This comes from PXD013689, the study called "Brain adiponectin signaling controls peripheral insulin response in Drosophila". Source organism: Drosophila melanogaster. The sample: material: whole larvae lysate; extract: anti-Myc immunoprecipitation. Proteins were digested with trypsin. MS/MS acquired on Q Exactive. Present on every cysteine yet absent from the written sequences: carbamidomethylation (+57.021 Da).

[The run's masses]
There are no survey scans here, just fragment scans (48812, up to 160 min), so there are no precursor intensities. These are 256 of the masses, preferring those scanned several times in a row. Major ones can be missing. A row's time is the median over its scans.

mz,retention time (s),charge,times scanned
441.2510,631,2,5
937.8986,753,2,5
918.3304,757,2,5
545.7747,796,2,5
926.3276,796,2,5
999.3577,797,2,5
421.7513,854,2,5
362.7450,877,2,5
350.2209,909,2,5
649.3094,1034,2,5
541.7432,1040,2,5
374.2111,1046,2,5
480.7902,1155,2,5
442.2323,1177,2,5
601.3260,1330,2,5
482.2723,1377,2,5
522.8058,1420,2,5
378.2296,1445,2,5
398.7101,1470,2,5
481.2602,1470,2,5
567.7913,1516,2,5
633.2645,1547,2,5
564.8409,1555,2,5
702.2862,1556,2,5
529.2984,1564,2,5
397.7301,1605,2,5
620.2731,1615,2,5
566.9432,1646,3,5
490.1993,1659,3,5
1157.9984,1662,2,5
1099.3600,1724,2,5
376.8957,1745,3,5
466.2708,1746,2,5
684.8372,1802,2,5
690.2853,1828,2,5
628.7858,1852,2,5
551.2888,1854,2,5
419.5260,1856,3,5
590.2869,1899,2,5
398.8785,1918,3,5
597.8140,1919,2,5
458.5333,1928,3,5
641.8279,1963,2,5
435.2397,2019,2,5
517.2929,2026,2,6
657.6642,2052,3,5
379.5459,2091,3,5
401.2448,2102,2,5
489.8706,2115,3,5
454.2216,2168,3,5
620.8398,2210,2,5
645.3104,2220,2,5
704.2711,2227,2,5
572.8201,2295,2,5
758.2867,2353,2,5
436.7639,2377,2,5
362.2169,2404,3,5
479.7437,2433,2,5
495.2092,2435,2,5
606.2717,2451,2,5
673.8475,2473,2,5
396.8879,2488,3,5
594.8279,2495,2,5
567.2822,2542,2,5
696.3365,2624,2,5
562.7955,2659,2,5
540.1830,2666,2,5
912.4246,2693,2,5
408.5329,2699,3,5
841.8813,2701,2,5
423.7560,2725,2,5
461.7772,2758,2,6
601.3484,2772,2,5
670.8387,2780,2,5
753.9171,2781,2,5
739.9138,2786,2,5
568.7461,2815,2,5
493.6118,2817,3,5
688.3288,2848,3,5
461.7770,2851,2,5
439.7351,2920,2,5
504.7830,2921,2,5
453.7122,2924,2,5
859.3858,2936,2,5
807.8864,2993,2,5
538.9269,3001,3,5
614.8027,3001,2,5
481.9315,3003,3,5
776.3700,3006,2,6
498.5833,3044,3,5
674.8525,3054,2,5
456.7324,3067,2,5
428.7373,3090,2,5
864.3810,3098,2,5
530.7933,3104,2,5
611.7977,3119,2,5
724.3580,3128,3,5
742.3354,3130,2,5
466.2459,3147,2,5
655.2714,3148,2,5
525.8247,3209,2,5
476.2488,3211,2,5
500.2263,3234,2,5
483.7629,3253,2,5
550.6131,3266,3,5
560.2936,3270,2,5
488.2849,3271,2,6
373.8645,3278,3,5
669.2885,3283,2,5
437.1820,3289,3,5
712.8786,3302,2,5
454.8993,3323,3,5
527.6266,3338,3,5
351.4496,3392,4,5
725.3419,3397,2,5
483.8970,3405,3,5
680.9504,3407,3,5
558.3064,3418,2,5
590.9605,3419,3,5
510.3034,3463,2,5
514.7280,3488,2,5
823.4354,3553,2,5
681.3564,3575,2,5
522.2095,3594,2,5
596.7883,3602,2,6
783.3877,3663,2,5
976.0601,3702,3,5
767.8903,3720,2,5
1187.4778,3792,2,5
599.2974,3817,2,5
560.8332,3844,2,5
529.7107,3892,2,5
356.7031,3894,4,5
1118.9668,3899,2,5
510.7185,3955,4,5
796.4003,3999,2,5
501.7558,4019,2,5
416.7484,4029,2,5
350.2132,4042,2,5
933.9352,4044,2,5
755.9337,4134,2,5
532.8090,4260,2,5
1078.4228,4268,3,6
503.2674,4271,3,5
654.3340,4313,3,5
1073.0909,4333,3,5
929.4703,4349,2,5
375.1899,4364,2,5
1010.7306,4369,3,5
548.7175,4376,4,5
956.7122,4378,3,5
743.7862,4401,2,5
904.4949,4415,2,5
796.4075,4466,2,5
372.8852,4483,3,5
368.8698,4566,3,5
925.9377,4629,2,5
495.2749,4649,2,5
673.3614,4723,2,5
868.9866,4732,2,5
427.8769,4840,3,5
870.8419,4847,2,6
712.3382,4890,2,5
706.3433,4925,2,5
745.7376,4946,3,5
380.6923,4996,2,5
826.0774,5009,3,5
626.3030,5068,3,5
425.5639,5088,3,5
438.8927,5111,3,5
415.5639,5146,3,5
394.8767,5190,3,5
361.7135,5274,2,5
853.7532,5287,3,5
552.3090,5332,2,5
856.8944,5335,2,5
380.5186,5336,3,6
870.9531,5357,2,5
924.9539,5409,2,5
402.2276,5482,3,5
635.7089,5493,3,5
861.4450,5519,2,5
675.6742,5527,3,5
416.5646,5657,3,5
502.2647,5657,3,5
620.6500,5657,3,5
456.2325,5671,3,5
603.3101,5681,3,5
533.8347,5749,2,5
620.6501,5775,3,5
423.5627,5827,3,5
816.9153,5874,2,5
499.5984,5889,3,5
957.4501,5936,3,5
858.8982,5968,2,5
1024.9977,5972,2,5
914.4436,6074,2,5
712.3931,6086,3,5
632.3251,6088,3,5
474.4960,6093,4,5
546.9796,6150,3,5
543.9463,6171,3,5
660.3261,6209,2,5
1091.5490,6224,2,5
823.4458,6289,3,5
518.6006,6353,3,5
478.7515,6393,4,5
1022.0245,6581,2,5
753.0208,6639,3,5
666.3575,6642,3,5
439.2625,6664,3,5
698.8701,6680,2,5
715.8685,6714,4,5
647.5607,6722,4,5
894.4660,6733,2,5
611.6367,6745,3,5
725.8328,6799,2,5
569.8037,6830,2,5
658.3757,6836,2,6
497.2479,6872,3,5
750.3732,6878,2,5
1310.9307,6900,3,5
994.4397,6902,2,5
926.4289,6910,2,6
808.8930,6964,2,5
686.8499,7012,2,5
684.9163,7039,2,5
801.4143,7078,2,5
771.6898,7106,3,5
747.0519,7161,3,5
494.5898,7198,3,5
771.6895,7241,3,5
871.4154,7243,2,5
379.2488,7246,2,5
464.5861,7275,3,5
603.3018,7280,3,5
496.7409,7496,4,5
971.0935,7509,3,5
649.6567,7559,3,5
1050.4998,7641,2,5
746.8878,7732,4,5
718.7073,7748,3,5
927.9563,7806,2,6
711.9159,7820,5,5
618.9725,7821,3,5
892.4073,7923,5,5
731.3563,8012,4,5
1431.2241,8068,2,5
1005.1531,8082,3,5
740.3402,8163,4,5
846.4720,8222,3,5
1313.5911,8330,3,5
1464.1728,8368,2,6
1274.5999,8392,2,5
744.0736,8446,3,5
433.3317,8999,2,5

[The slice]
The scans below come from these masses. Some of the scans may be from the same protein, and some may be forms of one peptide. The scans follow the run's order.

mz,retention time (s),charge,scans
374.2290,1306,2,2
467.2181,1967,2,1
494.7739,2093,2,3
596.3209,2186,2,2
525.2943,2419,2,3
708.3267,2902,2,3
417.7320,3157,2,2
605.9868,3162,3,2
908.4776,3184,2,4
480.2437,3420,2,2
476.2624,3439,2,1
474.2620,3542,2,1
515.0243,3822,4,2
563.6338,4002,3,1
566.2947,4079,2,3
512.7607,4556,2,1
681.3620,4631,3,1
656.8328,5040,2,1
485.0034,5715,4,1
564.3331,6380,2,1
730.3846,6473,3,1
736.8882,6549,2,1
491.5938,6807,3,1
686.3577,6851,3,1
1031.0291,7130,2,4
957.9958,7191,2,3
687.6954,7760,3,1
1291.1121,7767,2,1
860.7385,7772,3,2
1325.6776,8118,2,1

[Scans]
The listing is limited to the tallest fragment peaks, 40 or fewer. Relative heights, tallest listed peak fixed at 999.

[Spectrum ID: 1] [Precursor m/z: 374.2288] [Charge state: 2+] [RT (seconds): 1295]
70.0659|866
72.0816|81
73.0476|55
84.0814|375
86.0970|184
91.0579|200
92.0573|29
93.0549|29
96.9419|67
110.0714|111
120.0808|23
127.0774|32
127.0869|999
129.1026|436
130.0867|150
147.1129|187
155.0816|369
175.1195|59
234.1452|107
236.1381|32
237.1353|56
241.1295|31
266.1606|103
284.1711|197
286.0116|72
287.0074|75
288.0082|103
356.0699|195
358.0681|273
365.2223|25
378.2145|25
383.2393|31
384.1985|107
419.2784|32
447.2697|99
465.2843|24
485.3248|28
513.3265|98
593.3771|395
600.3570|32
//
Annotation: {"y1 +K": 147.1129, "y2 +H": 284.1711, "y3 +V": 383.2393, "y5 +PL": 593.3771, "b2 +GP": 155.0816, "b4 +PL": 365.2223, "y1-18": 129.1026, "y1-17": 130.0867, "y2-18": 266.1606, "a2": 127.0869, "internal VH": 237.1353, "internal PLVH": 447.2697, "imm. P": 70.0659, "imm. V": 72.0816, "imm. K-17": 84.0814, "imm. L/I": 86.0970, "imm. H": 110.0714}
Interpretation: GPPLVHK
Certainty: 90%
From: GH11935p (Ostgamma, Q8SY53)

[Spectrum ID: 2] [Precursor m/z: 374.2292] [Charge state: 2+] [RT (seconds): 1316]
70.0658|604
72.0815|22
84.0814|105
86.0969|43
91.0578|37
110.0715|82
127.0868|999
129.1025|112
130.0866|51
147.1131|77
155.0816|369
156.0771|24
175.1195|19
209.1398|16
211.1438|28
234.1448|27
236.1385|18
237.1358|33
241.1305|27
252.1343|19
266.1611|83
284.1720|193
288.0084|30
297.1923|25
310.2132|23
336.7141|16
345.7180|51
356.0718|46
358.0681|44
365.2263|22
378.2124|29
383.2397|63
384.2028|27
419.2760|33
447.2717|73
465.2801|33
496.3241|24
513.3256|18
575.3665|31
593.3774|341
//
The same precursor as scan 1 and at about the same time. The peaks in common include scan 1's b2, y1, y2, y3 and y5.
Annotation: {"y1 +K": 147.1131, "y2 +H": 284.1720, "y3 +V": 383.2397, "y4 +L": 496.3241, "y5 +P": 593.3774, "y5^2": 297.1923, "y6^2 +P": 345.7180, "b2 +GP": 155.0816, "b3 +P": 252.1343, "y1-18": 129.1025, "y1-17": 130.0866, "y2-18": 266.1611, "a2": 127.0868, "parent-18^2": 365.2263, "internal VH-28": 209.1398, "internal PL": 211.1438, "internal VH": 237.1358, "internal PLV": 310.2132, "internal PLVH": 447.2717, "imm. P": 70.0658, "imm. V": 72.0815, "imm. K-17": 84.0814, "imm. L/I": 86.0969, "imm. H": 110.0715}
Interpretation: GPPLVHK
Certainty: 99%
From: GH11935p (Ostgamma, Q8SY53)

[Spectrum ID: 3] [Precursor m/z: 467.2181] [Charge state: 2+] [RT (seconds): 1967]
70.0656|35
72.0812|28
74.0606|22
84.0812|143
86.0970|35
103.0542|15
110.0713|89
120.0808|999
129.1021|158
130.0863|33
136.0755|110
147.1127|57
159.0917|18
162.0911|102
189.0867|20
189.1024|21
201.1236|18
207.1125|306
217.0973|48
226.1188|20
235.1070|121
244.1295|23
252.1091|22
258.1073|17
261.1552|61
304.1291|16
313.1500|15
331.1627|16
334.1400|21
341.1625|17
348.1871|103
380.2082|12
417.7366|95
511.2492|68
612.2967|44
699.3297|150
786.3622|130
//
Annotation: {"y1 +K": 147.1127, "y2 +N": 261.1552, "y3 +S": 348.1871, "y4 +Y": 511.2492, "y5 +T": 612.2967, "y6 +S": 699.3297, "y7 +S": 786.3622, "b2 +FS": 235.1070, "y1-18": 129.1021, "y1-17": 130.0863, "y2-17": 244.1295, "y3-17": 331.1627, "y6-18^2": 341.1625, "b2-18": 217.0973, "b3-18": 304.1291, "a2": 207.1125, "internal ST": 189.0867, "imm. T": 74.0606, "imm. K-17": 84.0812, "imm. F": 120.0808, "imm. Y": 136.0755}
Interpretation: FSSTYSNK
Certainty: 99%
From: GH11935p (Ostgamma, Q8SY53)

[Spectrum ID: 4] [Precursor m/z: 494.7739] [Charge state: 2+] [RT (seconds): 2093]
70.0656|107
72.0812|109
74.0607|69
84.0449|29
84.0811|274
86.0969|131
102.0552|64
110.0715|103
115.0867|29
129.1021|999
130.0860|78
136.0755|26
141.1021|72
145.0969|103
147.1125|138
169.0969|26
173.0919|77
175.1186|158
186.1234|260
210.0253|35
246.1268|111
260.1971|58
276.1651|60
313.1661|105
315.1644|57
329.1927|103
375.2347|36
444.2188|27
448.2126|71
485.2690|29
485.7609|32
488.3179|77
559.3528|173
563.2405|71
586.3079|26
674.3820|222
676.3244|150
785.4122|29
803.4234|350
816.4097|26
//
Annotation: {"y1 +R": 175.1186, "y2 +T": 276.1651, "y3 +V": 375.2347, "y4 +L": 488.3179, "y5 +A": 559.3528, "y6 +D": 674.3820, "y7 +E": 803.4234, "b2 +GK": 186.1234, "b3 +E": 315.1644, "y7-18": 785.4122, "b2-17": 169.0969, "imm. V": 72.0812, "imm. T": 74.0607, "imm. E-18": 84.0449, "imm. K-17": 84.0811, "imm. L/I": 86.0969, "imm. E": 102.0552}
Interpretation: GKEDALVTR
Certainty: 99%
From: rRNA 2'-O-methyltransferase fibrillarin (Fib, Q9W1V3)

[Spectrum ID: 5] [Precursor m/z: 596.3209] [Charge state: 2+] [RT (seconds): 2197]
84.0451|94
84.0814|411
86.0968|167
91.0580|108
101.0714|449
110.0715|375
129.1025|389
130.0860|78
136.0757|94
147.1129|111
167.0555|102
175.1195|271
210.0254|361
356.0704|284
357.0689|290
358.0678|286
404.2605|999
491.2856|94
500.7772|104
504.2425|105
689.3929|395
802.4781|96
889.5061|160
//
Annotation: no ion series assigned
Interpretation: unknown

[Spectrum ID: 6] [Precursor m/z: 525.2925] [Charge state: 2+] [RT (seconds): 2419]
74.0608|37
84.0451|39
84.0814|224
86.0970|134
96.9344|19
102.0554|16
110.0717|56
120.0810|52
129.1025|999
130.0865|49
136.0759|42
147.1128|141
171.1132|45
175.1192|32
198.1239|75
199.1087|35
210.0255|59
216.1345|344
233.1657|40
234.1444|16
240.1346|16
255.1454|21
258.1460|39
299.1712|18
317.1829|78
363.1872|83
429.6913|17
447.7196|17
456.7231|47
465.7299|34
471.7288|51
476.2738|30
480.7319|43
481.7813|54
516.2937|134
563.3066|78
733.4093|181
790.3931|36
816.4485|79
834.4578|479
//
Annotation: {"y1 +K": 147.1128, "y3 +SE": 363.1872, "y4 +L": 476.2738, "y5 +S": 563.3066, "y7 +GL": 733.4093, "y8 +T": 834.4578, "y9^2 +K": 481.7813, "b2 +SK": 216.1345, "b3 +T": 317.1829, "y1-18": 129.1025, "y1-17": 130.0865, "y2-18": 258.1460, "y8-18": 816.4485, "b2-18": 198.1239, "b2-17": 199.1087, "b3-18": 299.1712, "parent-18^2": 516.2937, "internal GL": 171.1132, "imm. T": 74.0608, "imm. E-18": 84.0451, "imm. K-17": 84.0814, "imm. L/I": 86.0970, "imm. E": 102.0554}
Interpretation: SKTGLSLSEK
Certainty: 90%
From: GH11935p (Ostgamma, Q8SY53)

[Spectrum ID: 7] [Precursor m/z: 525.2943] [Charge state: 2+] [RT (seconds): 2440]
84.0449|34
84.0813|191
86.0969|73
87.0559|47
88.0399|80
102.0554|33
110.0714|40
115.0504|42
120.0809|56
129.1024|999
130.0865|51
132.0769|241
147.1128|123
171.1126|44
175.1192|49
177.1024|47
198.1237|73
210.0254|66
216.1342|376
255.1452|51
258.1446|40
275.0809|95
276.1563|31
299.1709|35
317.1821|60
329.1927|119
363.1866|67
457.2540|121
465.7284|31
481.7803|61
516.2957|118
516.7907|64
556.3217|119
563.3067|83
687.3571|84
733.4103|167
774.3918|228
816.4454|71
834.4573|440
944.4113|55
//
The same precursor as scan 6 and at about the same time. The peaks in common include scan 6's b2, b3, y1, y3, y5, y7, y8 and y9^2.
Annotation: {"y1 +K": 147.1128, "y2 +E": 276.1563, "y3 +S": 363.1866, "y5 +SL": 563.3067, "y7 +GL": 733.4103, "y8 +T": 834.4573, "y9^2 +K": 481.7803, "b2 +SK": 216.1342, "b3 +T": 317.1821, "y1-18": 129.1024, "y1-17": 130.0865, "y2-18": 258.1446, "y8-18": 816.4454, "b2-18": 198.1237, "b3-18": 299.1709, "parent-18^2": 516.2957, "internal GL": 171.1126, "imm. E-18": 84.0449, "imm. K-17": 84.0813, "imm. L/I": 86.0969, "imm. E": 102.0554}
Interpretation: SKTGLSLSEK
Certainty: 99%
From: GH11935p (Ostgamma, Q8SY53)

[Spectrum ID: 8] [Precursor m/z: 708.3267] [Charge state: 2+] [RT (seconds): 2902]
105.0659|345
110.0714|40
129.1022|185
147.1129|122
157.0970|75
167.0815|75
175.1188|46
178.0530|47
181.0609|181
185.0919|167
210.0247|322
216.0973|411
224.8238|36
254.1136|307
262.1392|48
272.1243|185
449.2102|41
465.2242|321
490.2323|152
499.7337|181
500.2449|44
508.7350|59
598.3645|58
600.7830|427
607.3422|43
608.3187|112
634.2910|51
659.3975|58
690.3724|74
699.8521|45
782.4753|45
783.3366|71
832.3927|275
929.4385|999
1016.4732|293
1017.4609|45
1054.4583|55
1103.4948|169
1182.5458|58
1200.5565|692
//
Annotation: {"y1 +K": 147.1129, "y2 +D": 262.1392, "y4 +PM": 490.2323, "y6 +GS": 634.2910, "y8 +PT": 832.3927, "y9 +P": 929.4385, "y9^2": 465.2242, "y10 +S": 1016.4732, "y10^2": 508.7350, "y11 +S": 1103.4948, "y12 +P": 1200.5565, "y12^2": 600.7830, "b2 +SQ": 216.0973, "y1-18": 129.1022, "y10-18^2": 499.7337, "y12-18": 1182.5458, "internal PS-28": 157.0970, "internal PS-18": 167.0815, "internal PS": 185.0919, "internal PSS-18": 254.1136, "internal PSS": 272.1243}
Interpretation: SQPSSPPTGSPMDK
Certainty: 99%
From: Signal recognition particle receptor subunit alpha homolog (SrpRalpha, Q9U5L1)

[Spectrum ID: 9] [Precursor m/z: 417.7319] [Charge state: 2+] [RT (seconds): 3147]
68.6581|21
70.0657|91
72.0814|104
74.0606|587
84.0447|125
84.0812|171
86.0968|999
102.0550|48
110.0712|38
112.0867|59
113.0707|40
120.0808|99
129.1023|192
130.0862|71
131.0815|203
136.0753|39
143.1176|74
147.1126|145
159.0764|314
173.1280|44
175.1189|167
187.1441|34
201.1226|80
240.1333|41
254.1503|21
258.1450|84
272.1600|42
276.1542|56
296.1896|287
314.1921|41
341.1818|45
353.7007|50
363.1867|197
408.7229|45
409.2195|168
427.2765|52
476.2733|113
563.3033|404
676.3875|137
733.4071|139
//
Relative to scan 6, the neutral mass is about 215.12 Da lighter. Recurring here: that scan's y1, y3, y4, y5 and y7.
Annotation: {"y1 +K": 147.1126, "y2 +E": 276.1542, "y3 +S": 363.1867, "y4 +L": 476.2733, "y5 +S": 563.3033, "y6 +L": 676.3875, "y7 +G": 733.4071, "b2 +TG": 159.0764, "b3 +L": 272.1600, "y1-18": 129.1023, "y1-17": 130.0862, "y2-18": 258.1450, "b3-18": 254.1503, "b4-18": 341.1818, "a1": 74.0606, "a2": 131.0815, "parent-18^2": 408.7229, "parent-17^2": 409.2195, "internal LS-28": 173.1280, "internal LS": 201.1226, "imm. E-18": 84.0447, "imm. K-17": 84.0812, "imm. L/I": 86.0968, "imm. E": 102.0550}
Interpretation: TGLSLSEK
Certainty: 99%
From: GH11935p (Ostgamma, Q8SY53)

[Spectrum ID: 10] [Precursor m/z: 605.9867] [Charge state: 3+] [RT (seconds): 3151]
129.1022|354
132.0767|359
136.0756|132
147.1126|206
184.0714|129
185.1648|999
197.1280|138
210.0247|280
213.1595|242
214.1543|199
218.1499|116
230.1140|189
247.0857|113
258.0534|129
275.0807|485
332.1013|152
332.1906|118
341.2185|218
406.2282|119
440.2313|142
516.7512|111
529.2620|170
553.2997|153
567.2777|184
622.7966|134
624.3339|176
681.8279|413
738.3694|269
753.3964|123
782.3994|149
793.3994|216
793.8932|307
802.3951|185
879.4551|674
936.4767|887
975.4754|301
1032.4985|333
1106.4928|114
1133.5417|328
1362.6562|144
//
Annotation: {"y1 +K": 147.1126, "y2 +A": 218.1499, "y3 +N": 332.1906, "y9": 975.4754, "y10 +G": 1032.4985, "y10^2": 516.7512, "y11 +T": 1133.5417, "y11^2": 567.2777, "y13 +TQ": 1362.6562, "y13^2": 681.8279, "y14^2 +I": 738.3694, "y15^2 +Q": 802.3951, "b2 +LV": 213.1595, "b3 +Q": 341.2185, "y1-18": 129.1022, "y12-17^2": 622.7966, "y15-18^2": 793.3994, "y15-17^2": 793.8932, "a2": 185.1648, "internal TQ": 230.1140, "internal PSSKE": 529.2620}
Interpretation: LVQITQTGPSSKEDNAK
Certainty: 99%
From: Protein lethal(2)essential for life (l(2)efl, P82147)

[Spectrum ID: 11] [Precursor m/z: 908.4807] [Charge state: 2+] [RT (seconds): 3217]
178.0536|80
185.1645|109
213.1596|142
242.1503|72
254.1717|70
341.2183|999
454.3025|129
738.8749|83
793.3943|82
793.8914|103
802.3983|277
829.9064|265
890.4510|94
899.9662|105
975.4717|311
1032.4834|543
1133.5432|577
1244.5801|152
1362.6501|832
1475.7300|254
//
The same neutral mass as scan 10, at another charge. Shared peaks include scan 10's b2, b3, y9, y11, y13 and y15^2.
Annotation: {"y9": 975.4717, "y11 +TG": 1133.5432, "y13 +TQ": 1362.6501, "y14 +I": 1475.7300, "y15^2 +Q": 802.3983, "b2 +LV": 213.1596, "b3 +Q": 341.2183, "b4 +I": 454.3025, "y12-17": 1244.5801, "y15-18^2": 793.3943, "y15-17^2": 793.8914, "a2": 185.1645, "parent-17^2": 899.9662, "internal QI": 242.1503}
Interpretation: LVQITQTGPSSKEDNAK
Certainty: 90%
From: Protein lethal(2)essential for life (l(2)efl, P82147)

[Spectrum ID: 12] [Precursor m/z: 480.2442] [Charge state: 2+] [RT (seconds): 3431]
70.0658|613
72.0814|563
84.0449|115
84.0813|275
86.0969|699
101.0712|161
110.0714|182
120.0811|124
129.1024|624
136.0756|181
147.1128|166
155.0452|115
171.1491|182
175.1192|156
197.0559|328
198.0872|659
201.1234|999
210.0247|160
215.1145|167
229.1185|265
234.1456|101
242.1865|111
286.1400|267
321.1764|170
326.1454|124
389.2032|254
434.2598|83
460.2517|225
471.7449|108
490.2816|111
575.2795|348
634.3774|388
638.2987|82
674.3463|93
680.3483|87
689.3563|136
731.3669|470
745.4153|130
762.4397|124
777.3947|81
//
Annotation: {"y1 +R": 175.1192, "y4 +TSP": 460.2517, "y5 +D": 575.2795, "y6 +V": 674.3463, "y7 +G": 731.3669, "b2 +DL": 229.1185, "b3 +G": 286.1400, "a2": 201.1234, "imm. P": 70.0658, "imm. V": 72.0814, "imm. L/I": 86.0969}
Interpretation: DLGVDTSPR
Certainty: 99%
From: Electron transfer flavoprotein subunit beta (Etfb, Q8MR58)

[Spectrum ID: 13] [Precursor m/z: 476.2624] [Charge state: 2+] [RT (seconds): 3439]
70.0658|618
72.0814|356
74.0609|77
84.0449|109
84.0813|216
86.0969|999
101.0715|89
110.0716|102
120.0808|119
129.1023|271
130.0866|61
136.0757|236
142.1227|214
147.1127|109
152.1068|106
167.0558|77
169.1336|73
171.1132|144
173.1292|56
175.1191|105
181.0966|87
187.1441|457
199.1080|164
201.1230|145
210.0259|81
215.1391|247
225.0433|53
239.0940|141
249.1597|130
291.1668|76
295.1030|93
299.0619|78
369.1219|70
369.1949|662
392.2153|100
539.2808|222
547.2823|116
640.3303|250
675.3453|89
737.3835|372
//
Annotation: {"y1 +K": 147.1127, "y3 +SG": 291.1668, "y4 +T": 392.2153, "y5 +F": 539.2808, "y6 +T": 640.3303, "y7 +P": 737.3835, "y7^2": 369.1949, "b2 +LT": 215.1391, "y1-18": 129.1023, "y1-17": 130.0866, "a2": 187.1441, "internal TP-28": 171.1132, "internal TP-18": 181.0966, "internal TP": 199.1080, "imm. P": 70.0658, "imm. T": 74.0609, "imm. K-17": 84.0813, "imm. L/I": 86.0969, "imm. F": 120.0808}
Interpretation: LTPTFTSGK
Certainty: 99%
From: Cytochrome P450 6a2 (Cyp6a2, P33270) (or a close relative)

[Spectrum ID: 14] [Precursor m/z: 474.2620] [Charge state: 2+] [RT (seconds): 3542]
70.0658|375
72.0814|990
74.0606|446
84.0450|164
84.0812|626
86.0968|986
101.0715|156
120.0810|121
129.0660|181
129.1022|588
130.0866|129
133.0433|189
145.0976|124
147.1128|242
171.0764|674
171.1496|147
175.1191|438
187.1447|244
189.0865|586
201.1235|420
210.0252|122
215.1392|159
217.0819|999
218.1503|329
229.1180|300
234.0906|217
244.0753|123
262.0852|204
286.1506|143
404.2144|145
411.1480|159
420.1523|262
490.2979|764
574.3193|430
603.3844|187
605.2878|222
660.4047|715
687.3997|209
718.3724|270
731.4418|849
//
Annotation: {"y1 +R": 175.1191, "y4 +TIT": 490.2979, "y5 +L": 603.3844, "y6 +G": 660.4047, "y7 +A": 731.4418, "b2 +TD": 217.0819, "a1": 74.0606, "a2": 189.0865, "internal AG-28": 101.0715, "internal AG": 129.0660, "internal LT-28": 187.1447, "internal LT": 215.1392, "imm. L/I": 86.0968}
Interpretation: TDAGLTITR
Certainty: 99%
From: Electron transfer flavoprotein subunit beta (Etfb, Q8MR58)

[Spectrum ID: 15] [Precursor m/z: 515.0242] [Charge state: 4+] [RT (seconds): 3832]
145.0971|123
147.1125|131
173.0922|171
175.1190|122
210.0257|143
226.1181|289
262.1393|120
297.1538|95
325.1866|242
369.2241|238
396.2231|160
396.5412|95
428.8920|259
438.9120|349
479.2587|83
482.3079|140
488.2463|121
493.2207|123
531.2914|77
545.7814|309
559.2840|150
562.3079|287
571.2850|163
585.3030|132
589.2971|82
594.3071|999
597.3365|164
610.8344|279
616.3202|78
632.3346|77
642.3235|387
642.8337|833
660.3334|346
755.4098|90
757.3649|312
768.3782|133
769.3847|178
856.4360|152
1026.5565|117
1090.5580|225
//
Annotation: {"y1 +K": 147.1125, "y2 +D": 262.1393, "y9": 1090.5580, "y9^2": 545.7814, "y10^2 +P": 594.3071, "y10^3": 396.5412, "y11^2 +P": 642.8337, "y11^3": 428.8920, "b3 +APQ": 297.1538, "b4 +V": 396.2231, "b5 +Y": 559.2840, "b6 +T": 660.3334, "y8-18^2": 488.2463, "y9-64": 1026.5565, "y10-64^2": 562.3079, "y10-18^2": 585.3030, "y11-64^2": 610.8344, "b6-18": 642.3235, "b7-18": 755.4098, "a5": 531.2914, "a6": 632.3346, "internal PQ": 226.1181, "internal PQV": 325.1866, "internal PQVYT": 589.2971}
Interpretation: APQVYTIPPPKEQM(ox)AKDK
Certainty: 98%

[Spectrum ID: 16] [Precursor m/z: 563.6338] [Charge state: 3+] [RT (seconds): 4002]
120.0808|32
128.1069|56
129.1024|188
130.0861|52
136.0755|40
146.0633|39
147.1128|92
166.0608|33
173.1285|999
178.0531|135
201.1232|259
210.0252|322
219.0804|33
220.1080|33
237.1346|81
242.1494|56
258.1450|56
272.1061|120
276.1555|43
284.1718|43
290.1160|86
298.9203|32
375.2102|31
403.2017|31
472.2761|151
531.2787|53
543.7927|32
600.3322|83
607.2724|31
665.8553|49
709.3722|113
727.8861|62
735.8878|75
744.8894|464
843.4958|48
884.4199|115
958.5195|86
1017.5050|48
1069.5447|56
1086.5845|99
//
Annotation: {"y1 +K": 147.1128, "y2 +E": 276.1555, "y4 +PV": 472.2761, "y7 +DKK": 843.4958, "y8 +D": 958.5195, "y9 +Q": 1086.5845, "y9^2": 543.7927, "y10^2 +I": 600.3322, "y11^2 +M": 665.8553, "y12^2 +S": 709.3722, "y13^2 +A": 744.8894, "b2 +TV": 201.1232, "y1-18": 129.1024, "y1-17": 130.0861, "y2-18": 258.1450, "y9-17": 1069.5447, "y13-18^2": 735.8878, "a2": 173.1285, "internal SM": 219.0804, "internal IQ": 242.1494, "internal ASM-18": 272.1061, "internal ASM": 290.1160, "internal ASMI": 403.2017}
Interpretation: TVASMIQDDKKPVEK
Certainty: 99%
From: Signal recognition particle receptor subunit alpha homolog (SrpRalpha, Q9U5L1)

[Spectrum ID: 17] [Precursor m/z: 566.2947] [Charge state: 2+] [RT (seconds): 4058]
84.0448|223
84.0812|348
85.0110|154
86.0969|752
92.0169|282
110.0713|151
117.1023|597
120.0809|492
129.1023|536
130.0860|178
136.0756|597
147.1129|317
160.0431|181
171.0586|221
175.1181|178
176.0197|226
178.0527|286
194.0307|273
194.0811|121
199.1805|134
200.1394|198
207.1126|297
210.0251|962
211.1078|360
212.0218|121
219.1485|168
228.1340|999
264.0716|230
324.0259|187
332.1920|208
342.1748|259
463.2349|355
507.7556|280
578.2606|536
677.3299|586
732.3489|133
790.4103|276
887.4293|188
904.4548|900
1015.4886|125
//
Annotation: {"y1 +K": 147.1129, "y3 +NA": 332.1920, "y4 +M": 463.2349, "y5 +D": 578.2606, "y6 +V": 677.3299, "y7 +L": 790.4103, "y8 +N": 904.4548, "b2 +VQ": 228.1340, "b3 +N": 342.1748, "y1-18": 129.1023, "y1-17": 130.0860, "y8-17": 887.4293, "y9-17": 1015.4886, "y9-18^2": 507.7556, "b2-17": 211.1078, "a2": 200.1394, "imm. Q-17": 84.0448, "imm. K-17": 84.0812, "imm. L/I": 86.0969}
Interpretation: VQNLVDMNAK
Certainty: 99%
From: GH11935p (Ostgamma, Q8SY53)

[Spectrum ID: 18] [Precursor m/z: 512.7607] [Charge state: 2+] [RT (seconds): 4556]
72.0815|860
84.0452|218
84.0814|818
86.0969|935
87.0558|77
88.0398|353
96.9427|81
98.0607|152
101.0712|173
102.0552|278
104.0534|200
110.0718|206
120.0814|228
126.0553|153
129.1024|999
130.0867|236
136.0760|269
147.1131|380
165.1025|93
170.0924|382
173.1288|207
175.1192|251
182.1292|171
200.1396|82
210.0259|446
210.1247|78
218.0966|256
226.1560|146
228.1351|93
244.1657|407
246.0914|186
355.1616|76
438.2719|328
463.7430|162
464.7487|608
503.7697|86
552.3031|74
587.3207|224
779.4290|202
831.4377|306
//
Annotation: {"y1 +K": 147.1131, "y4 +LYE": 552.3031, "y6 +VQ": 779.4290, "b2 +NM": 246.0914, "y1-18": 129.1024, "y1-17": 130.0867, "a1": 87.0558, "a2": 218.0966, "imm. V": 72.0815, "imm. E-18": 84.0452, "imm. K-17": 84.0814, "imm. L/I": 86.0969, "imm. Q": 101.0712, "imm. E": 102.0552, "imm. M": 104.0534, "imm. Y": 136.0760}
Interpretation: NMVQLYEK
Certainty: 85%
From: Signal recognition particle receptor subunit alpha homolog (SrpRalpha, Q9U5L1)

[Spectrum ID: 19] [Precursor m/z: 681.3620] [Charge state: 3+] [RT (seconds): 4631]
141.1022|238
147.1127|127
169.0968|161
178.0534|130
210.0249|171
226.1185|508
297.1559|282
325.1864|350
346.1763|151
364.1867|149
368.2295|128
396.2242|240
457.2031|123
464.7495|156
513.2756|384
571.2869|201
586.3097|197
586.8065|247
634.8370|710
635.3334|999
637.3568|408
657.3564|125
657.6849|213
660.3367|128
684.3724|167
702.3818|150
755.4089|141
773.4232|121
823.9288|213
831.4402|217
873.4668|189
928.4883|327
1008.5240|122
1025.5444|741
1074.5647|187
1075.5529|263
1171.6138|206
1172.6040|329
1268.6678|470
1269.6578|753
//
Compared with scan 15, the neutral mass is about 15.00 Da lighter. Shared peaks include that scan's b3, b4, b6 and y1. Shifted by that mass, divided by the ion's charge: that scan's y9 to 1075.5529, y10^2 to 586.8065, y11^2 to 635.3334.
Annotation: {"y1 +K": 147.1127, "y9": 1075.5529, "y10 +P": 1172.6040, "y10^2": 586.8065, "y11 +P": 1269.6578, "y11^2": 635.3334, "y14^2 +YTI": 823.9288, "y15^2 +V": 873.4668, "y17^3 +PQ": 657.6849, "b2 +AP": 169.0968, "b3 +Q": 297.1559, "b4 +V": 396.2242, "b6 +YT": 660.3367, "b7 +I": 773.4232, "y16-18^2": 928.4883, "b7-18": 755.4089, "a2": 141.1022, "a4": 368.2295, "internal PQ": 226.1185, "internal PQV": 325.1864, "internal VYT-18": 346.1763, "internal VYT": 364.1867, "internal PQVYTI": 702.3818}
Interpretation: APQVYTIPPPKEQ(deam)MAKDK
Certainty: 75%

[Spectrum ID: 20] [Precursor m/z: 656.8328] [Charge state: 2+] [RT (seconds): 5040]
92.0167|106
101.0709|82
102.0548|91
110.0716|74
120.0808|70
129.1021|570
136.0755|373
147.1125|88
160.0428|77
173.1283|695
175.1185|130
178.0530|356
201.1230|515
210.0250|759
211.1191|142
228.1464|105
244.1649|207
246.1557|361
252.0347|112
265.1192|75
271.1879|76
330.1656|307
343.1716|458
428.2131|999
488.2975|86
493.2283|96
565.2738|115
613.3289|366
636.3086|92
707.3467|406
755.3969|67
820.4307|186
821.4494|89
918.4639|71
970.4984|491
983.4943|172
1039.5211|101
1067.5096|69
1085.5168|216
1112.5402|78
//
Annotation: {"y4": 428.2131, "y5 +H": 565.2738, "y6 +A": 636.3086, "y7 +A": 707.3467, "y8 +I": 820.4307, "y9 +Y": 983.4943, "y10 +E": 1112.5402, "b2 +SL": 201.1230, "b3 +E": 330.1656, "b4 +Y": 493.2283, "a2": 173.1283, "imm. Q": 101.0709, "imm. E": 102.0548, "imm. H": 110.0716, "imm. Y": 136.0755}
Interpretation: SLEYIAAHPPSQ
Certainty: 99%
From: Cuticular protein 47Eg (Cpr47Eg, Q7JZV0)

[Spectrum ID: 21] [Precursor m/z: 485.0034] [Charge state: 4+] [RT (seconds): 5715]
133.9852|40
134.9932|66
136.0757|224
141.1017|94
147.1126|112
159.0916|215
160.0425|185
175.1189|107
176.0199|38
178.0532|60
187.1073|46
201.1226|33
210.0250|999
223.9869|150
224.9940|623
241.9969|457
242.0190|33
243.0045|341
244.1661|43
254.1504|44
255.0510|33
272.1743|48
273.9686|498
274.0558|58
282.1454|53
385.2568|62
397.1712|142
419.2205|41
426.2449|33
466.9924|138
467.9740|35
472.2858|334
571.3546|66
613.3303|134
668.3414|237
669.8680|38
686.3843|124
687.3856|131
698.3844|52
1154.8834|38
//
Annotation: no ion series assigned
Interpretation: unknown

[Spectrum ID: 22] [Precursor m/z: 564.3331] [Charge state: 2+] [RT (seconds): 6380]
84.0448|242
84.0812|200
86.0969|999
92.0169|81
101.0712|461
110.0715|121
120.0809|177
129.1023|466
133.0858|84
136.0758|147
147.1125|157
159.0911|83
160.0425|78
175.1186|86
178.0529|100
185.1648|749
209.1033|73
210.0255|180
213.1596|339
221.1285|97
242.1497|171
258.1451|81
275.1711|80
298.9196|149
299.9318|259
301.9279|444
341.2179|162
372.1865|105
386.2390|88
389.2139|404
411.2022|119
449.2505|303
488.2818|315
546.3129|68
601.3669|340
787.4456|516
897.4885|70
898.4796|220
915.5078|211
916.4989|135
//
Annotation: {"y1 +K": 147.1125, "y2 +Q": 275.1711, "y3 +N": 389.2139, "y4 +V": 488.2818, "y5 +L": 601.3669, "y6 +W": 787.4456, "y7 +Q": 915.5078, "b2 +VL": 213.1596, "b3 +Q": 341.2179, "y1-18": 129.1023, "y2-17": 258.1451, "y3-17": 372.1865, "y7-17": 898.4796, "a2": 185.1648, "internal LQ": 242.1497, "imm. Q-17": 84.0448, "imm. K-17": 84.0812, "imm. L/I": 86.0969, "imm. Q": 101.0712, "imm. W": 159.0911}
Interpretation: VLQWLVNQK
Certainty: 99%
From: a variant or close relative of Hulk, isoform F (hlk, E1JGY6)

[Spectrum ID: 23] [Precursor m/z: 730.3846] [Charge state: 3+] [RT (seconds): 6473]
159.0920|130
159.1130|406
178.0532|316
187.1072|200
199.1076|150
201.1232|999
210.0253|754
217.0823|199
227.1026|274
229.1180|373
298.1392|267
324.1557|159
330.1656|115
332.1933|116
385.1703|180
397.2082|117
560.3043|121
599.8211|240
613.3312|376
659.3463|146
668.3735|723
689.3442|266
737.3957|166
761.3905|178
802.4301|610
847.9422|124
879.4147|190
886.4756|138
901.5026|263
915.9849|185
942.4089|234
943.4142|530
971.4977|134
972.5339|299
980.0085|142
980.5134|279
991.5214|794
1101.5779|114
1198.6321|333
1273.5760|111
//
Annotation: {"y3 +NAK": 332.1933, "y5 +EV": 560.3043, "y6 +E": 689.3442, "y7 +I": 802.4301, "y8 +V": 901.5026, "y9 +A": 972.5339, "y10 +E": 1101.5779, "y11 +P": 1198.6321, "y11^2": 599.8211, "y14^2 +PPE": 761.3905, "b7": 668.3735, "b10 +PPE": 991.5214, "y2-17": 201.1232, "internal PE-28": 199.1076, "internal PE": 227.1026, "internal EV": 229.1180, "internal PEA": 298.1392, "internal PPE": 324.1557, "internal PEAV": 397.2082}
Interpretation: KGSQPVAPPEPEAVIEEVNAK
Certainty: 90%
From: Hulk, isoform F (hlk, E1JGY6)

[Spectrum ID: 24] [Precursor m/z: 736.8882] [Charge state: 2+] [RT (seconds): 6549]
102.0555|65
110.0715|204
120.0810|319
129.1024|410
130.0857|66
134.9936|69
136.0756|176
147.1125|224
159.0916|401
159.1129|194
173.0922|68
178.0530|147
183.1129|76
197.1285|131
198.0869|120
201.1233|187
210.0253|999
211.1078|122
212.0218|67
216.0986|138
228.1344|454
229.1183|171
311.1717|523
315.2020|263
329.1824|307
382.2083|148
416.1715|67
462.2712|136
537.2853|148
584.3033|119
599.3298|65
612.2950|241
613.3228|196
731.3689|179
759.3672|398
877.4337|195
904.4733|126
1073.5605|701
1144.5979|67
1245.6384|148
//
Annotation: {"y1 +K": 147.1125, "y3 +PA": 315.2020, "y4 +F": 462.2712, "y5 +H": 599.3298, "y7 +FM": 877.4337, "y9 +PV": 1073.5605, "y9^2": 537.2853, "y10 +A": 1144.5979, "y11 +T": 1245.6384, "b2 +LN": 228.1344, "b3 +T": 329.1824, "y1-18": 129.1024, "y1-17": 130.0857, "y2-17": 201.1233, "b2-17": 211.1078, "b3-18": 311.1717, "b4-18": 382.2083, "internal TA": 173.0922, "internal PV": 197.1285, "internal NT-18": 198.0869, "internal NT": 216.0986, "internal PVFMH": 612.2950, "internal PVFMHF": 759.3672, "imm. H": 110.0715, "imm. F": 120.0810}
Interpretation: LNTAPVFMHFPAK
Certainty: 99%
From: GH11935p (Ostgamma, Q8SY53)

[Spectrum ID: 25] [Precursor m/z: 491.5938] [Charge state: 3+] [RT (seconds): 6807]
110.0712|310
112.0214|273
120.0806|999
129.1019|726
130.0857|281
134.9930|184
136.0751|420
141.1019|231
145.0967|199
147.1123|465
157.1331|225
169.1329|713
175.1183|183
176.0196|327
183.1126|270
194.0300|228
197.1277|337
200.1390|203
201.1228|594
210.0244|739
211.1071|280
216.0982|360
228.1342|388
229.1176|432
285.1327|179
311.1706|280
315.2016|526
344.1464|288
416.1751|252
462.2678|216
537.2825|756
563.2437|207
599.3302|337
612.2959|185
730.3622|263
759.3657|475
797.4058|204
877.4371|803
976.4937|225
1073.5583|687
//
The same neutral mass as scan 24, at another charge, but 4 min later. Recurring here: that scan's b2, y1, y3, y4, y5, y7, y9 and y9^2.
Annotation: {"y1 +K": 147.1123, "y3 +PA": 315.2016, "y4 +F": 462.2678, "y5 +H": 599.3302, "y6 +M": 730.3622, "y7 +F": 877.4371, "y8 +V": 976.4937, "y9 +P": 1073.5583, "y9^2": 537.2825, "b2 +LN": 228.1342, "y1-18": 129.1019, "y1-17": 130.0857, "y2-17": 201.1228, "b2-17": 211.1071, "b3-18": 311.1706, "a2": 200.1390, "internal PV-28": 169.1329, "internal PV": 197.1277, "internal NT": 216.0982, "internal HF": 285.1327, "internal FMH": 416.1751, "internal FMHF": 563.2437, "internal PVFMH": 612.2959, "internal PVFMHF": 759.3657, "imm. H": 110.0712, "imm. F": 120.0806}
Interpretation: LNTAPVFMHFPAK
Certainty: 99%
From: GH11935p (Ostgamma, Q8SY53)

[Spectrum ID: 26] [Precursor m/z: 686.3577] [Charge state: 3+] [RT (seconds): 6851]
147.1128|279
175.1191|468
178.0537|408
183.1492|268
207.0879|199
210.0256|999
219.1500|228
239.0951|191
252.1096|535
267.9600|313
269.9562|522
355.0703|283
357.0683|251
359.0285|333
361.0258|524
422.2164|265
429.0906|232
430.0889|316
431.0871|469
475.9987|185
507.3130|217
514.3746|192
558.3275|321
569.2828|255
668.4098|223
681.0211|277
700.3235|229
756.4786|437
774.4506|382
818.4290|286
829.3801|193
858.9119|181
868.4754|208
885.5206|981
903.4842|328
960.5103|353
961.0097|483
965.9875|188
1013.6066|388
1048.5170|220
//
Annotation: {"y1 +R": 175.1191, "y4 +LLL": 514.3746, "y6 +NQ": 756.4786, "y7 +E": 885.5206, "y8 +K": 1013.6066, "y8^2": 507.3130, "y13^2": 818.4290, "y15^2 +AV": 903.4842, "y16^2 +N": 960.5103, "b2 +HN": 252.1096, "b4 +AV": 422.2164, "b5 +F": 569.2828, "b6 +M": 700.3235, "b7 +E": 829.3801, "y7-17": 868.4754, "y16^2 iso1": 961.0097}
Interpretation: HNAVFMENTKENQLLLR
Certainty: 99%
From: RE33833p (RpL7-like, Q8SYU2)

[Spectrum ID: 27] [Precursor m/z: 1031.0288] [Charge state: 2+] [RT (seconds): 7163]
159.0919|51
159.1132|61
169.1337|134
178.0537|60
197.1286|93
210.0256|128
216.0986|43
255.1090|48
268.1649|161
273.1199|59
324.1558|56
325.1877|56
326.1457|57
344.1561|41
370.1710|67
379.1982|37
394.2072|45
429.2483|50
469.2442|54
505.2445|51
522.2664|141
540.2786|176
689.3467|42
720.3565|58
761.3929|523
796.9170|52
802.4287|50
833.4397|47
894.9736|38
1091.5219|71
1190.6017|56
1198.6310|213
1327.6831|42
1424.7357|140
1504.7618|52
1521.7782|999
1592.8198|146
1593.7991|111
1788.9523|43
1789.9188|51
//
Compared with scan 23, this peptide measures about 128.09 Da lighter. Shared peaks include scan 23's y6, y7, y11 and y14^2. Shifted by that mass: scan 23's b7 to 540.2786 (b6 here).
Annotation: {"y6": 689.3467, "y7 +I": 802.4287, "y11": 1198.6310, "y12 +E": 1327.6831, "y13 +P": 1424.7357, "y14 +P": 1521.7782, "y14^2": 761.3929, "y15 +A": 1592.8198, "y15^2": 796.9170, "y17 +PV": 1788.9523, "y17^2": 894.9736, "b3 +GSQ": 273.1199, "b4 +P": 370.1710, "b5 +V": 469.2442, "b6 +A": 540.2786, "y14-17": 1504.7618, "b3-18": 255.1090, "b6-18": 522.2664, "internal PV-28": 169.1337, "internal PV": 197.1286, "internal SQ": 216.0986, "internal PVA": 268.1649, "internal PPE": 324.1558, "internal QPV": 325.1877}
Interpretation: GSQPVAPPEPEAVIEEVNAK
Certainty: 90%
From: Hulk, isoform F (hlk, E1JGY6)

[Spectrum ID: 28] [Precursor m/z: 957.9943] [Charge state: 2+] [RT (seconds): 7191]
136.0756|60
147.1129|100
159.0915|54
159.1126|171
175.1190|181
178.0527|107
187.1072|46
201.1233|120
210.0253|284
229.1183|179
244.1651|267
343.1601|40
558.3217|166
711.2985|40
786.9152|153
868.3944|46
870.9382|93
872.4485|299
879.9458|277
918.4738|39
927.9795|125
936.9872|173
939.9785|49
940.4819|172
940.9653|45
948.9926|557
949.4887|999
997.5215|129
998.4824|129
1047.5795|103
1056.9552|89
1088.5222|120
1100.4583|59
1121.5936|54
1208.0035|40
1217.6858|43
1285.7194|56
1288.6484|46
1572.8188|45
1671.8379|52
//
Annotation: {"y1 +K": 147.1129, "y2 +P": 244.1651, "y9": 1047.5795, "y11 +AV": 1217.6858, "y14 +PEE": 1572.8188, "y14^2": 786.9152, "b2 +ID": 229.1183, "b3 +N": 343.1601, "b8": 868.3944, "b15": 1671.8379, "a2": 201.1233, "parent-18^2": 948.9926, "parent-17^2": 949.4887, "imm. Y": 136.0756}
Interpretation: IDNPEEAVEYGINKVPK
Certainty: 90%
From: Hulk, isoform F (hlk, E1JGY6)

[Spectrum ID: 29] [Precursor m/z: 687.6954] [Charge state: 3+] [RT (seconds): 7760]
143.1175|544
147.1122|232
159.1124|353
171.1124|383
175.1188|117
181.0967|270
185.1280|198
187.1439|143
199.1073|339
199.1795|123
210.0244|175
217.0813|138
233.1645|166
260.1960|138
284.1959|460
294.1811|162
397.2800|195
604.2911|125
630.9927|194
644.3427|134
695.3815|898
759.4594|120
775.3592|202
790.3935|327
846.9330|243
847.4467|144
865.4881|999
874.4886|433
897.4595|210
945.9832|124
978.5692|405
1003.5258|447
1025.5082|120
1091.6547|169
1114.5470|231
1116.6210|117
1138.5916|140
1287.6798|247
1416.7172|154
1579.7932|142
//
Annotation: {"y1 +K": 147.1122, "y2 +L": 260.1960, "y3^2 +L": 187.1439, "y6 +EEK": 759.4594, "y7 +D": 874.4886, "y8 +E": 1003.5258, "y9 +L": 1116.6210, "y11 +GN": 1287.6798, "y11^2": 644.3427, "y12 +E": 1416.7172, "y13 +Y": 1579.7932, "y13^2": 790.3935, "y14^2 +I": 846.9330, "y15^2 +T": 897.4595, "y16^2 +P": 945.9832, "y16^3": 630.9927, "b2 +GI": 171.1124, "a2": 143.1175}
Interpretation: GIPTIYEGNLEDEEKLLK
Certainty: 99%
From: Hulk, isoform F (hlk, E1JGY6)

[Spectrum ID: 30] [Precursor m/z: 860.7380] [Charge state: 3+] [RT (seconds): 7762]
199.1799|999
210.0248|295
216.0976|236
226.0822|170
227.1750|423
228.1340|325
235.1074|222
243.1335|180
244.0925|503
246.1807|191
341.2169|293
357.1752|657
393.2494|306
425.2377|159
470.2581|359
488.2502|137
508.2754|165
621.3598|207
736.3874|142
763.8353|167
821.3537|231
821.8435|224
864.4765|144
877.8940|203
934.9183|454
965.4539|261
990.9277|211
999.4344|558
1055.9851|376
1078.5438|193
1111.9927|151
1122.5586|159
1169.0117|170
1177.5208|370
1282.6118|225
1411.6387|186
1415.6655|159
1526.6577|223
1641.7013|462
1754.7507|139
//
Annotation: {"y2 +VK": 246.1807, "y3 +F": 393.2494, "y4 +D": 508.2754, "y5 +I": 621.3598, "y6 +D": 736.3874, "y7 +K": 864.4765, "y9 +EE": 1122.5586, "y10 +C": 1282.6118, "y11 +E": 1411.6387, "y12 +D": 1526.6577, "y12^2": 763.8353, "y13 +D": 1641.7013, "y13^2": 821.3537, "y14 +I": 1754.7507, "y14^2": 877.8940, "y15^2 +N": 934.9183, "y16^2 +E": 999.4344, "y17^2 +L": 1055.9851, "y19^2 +NE": 1177.5208, "b2 +IL": 227.1750, "b3 +N": 341.2169, "b4 +E": 470.2581, "y16-17^2": 990.9277, "y18-17^2": 1111.9927, "y19-17^2": 1169.0117, "a2": 199.1799, "internal NE-28": 216.0976, "internal NE-18": 226.0822, "internal LN": 228.1340, "internal EL": 243.1335, "internal NE": 244.0925, "internal LNE": 357.1752}
Interpretation: ILNELENIDDECEEKDIDFVK
Certainty: 99%
From: Hulk, isoform F (hlk, E1JGY6)

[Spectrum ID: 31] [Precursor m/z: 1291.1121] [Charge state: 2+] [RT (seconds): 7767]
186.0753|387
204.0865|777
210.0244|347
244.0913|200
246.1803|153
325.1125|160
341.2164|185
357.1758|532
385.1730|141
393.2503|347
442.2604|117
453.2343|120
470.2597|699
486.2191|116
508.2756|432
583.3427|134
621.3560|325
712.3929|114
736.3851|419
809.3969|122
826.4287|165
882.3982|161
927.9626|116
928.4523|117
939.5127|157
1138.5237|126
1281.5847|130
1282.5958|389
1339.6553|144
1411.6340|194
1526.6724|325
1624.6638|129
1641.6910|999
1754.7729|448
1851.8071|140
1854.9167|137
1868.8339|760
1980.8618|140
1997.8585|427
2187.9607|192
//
Annotation: {"y2 +VK": 246.1803, "y3 +F": 393.2503, "y4 +D": 508.2756, "y5 +I": 621.3560, "y6 +D": 736.3851, "y10": 1282.5958, "y11 +E": 1411.6340, "y12 +D": 1526.6724, "y13 +D": 1641.6910, "y14 +I": 1754.7729, "y15 +N": 1868.8339, "y16 +E": 1997.8585, "b3 +ILN": 341.2164, "b4 +E": 470.2597, "b5 +L": 583.3427, "b6 +E": 712.3929, "b7 +N": 826.4287, "b8 +I": 939.5127, "b18": 2187.9607, "y13-17": 1624.6638, "y15-17": 1851.8071, "b4-17": 453.2343, "b7-17": 809.3969, "parent-18^2": 1281.5847, "internal NE": 244.0913, "internal LNE": 357.1758, "internal NELE": 486.2191}
Interpretation: ILNELENIDDECEEKDIDFVK via the M+1 peak
Certainty: 99%
From: Hulk, isoform F (hlk, E1JGY6)

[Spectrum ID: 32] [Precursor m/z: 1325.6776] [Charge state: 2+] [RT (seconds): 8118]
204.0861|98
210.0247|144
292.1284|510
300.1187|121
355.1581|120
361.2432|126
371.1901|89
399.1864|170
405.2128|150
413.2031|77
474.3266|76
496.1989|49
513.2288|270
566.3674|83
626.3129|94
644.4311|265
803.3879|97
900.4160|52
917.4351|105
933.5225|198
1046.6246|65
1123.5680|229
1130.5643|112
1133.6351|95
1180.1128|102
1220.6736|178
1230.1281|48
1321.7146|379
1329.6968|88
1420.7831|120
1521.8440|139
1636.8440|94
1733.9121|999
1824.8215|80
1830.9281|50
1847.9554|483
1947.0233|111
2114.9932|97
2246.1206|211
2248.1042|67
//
Annotation: {"y3 +TIK": 361.2432, "y4 +L": 474.3266, "y6 +GL": 644.4311, "y9 +SSD": 933.5225, "y11 +SL": 1133.6351, "y12 +S": 1220.6736, "y13 +T": 1321.7146, "y14 +V": 1420.7831, "y15 +T": 1521.8440, "y16 +D": 1636.8440, "y17 +P": 1733.9121, "y18 +N": 1847.9554, "y19 +V": 1947.0233, "y22 +PSD": 2246.1206, "y22^2": 1123.5680, "y23^2 +L": 1180.1128, "b2 +YQ": 292.1284, "b3 +L": 405.2128, "b7": 803.3879, "b8 +N": 917.4351, "y18-17": 1830.9281, "b8-17": 900.4160, "internal PSD": 300.1187, "internal PSDV": 399.1864, "internal LPSD": 413.2031, "internal PSDVN": 513.2288}
Interpretation: YQLPSDVNPDTVTSSLSSDGLLTIK
Certainty: 99%
From: Protein lethal(2)essential for life (l(2)efl, P82147)

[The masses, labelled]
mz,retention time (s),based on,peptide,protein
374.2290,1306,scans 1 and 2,GPPLVHK,Ostgamma
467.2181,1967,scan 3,FSSTYSNK,Ostgamma
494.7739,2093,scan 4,GKEDALVTR,Fib
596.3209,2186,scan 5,no label,-
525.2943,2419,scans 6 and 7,SKTGLSLSEK,Ostgamma
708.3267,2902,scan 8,SQPSSPPTGSPMDK,SrpRalpha
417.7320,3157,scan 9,TGLSLSEK,Ostgamma
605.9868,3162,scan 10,LVQITQTGPSSKEDNAK,l(2)efl
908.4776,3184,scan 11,LVQITQTGPSSKEDNAK,l(2)efl
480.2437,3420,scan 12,DLGVDTSPR,Etfb
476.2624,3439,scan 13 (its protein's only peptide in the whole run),LTPTFTSGK,Cyp6a2 (or a close relative) (rests on one peptide)
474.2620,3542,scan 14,TDAGLTITR,Etfb
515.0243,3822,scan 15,APQVYTIPPPKEQM(ox)AKDK,-
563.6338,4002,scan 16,TVASMIQDDKKPVEK,SrpRalpha
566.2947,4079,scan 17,VQNLVDMNAK,Ostgamma
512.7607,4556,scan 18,NMVQLYEK,SrpRalpha
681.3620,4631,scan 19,APQVYTIPPPKEQ(deam)MAKDK (uncertain),-
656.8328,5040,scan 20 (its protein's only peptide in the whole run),SLEYIAAHPPSQ,Cpr47Eg (rests on one peptide)
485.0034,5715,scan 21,no label,-
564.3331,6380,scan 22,VLQWLVNQK,a variant or close relative of hlk
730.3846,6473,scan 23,KGSQPVAPPEPEAVIEEVNAK,hlk
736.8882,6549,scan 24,LNTAPVFMHFPAK,Ostgamma
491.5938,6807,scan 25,LNTAPVFMHFPAK,Ostgamma
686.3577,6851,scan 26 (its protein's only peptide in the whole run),HNAVFMENTKENQLLLR,RpL7-like (rests on one peptide)
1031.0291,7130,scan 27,GSQPVAPPEPEAVIEEVNAK,hlk
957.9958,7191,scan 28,IDNPEEAVEYGINKVPK,hlk
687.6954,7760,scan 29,GIPTIYEGNLEDEEKLLK,hlk
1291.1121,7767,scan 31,ILNELENIDDECEEKDIDFVK via the M+1 peak,hlk
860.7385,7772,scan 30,ILNELENIDDECEEKDIDFVK,hlk
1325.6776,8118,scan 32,YQLPSDVNPDTVTSSLSSDGLLTIK,l(2)efl

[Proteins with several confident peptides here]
- Scans 1, 2, 3, 6, 7, 9, 17, 24 and 25: 6 peptides of GH11935p (Ostgamma, Q8SY53). These scans cover residues 28-47, 103-110, 130-142 and 238-244 of its 330 residues.
- Scans 8, 16 and 18: 3 peptides of Signal recognition particle receptor subunit alpha homolog (SrpRalpha, Q9U5L1). These scans cover residues 143-157, 170-183 and 462-469 of its 614 residues.
- Scans 10, 11 and 32: 2 peptides of Protein lethal(2)essential for life (l(2)efl, P82147). These scans cover residues 126-150 and 164-180 of its 187 residues.
- Scans 12 and 14: 2 peptides of Electron transfer flavoprotein subunit beta (Etfb, Q8MR58). These scans cover residues 155-163 and 212-220 of its 254 residues.
- Scans 22, 23, 27, 28, 29, 30 and 31: 6 peptides of Hulk, isoform F (hlk, E1JGY6) or of its close relatives.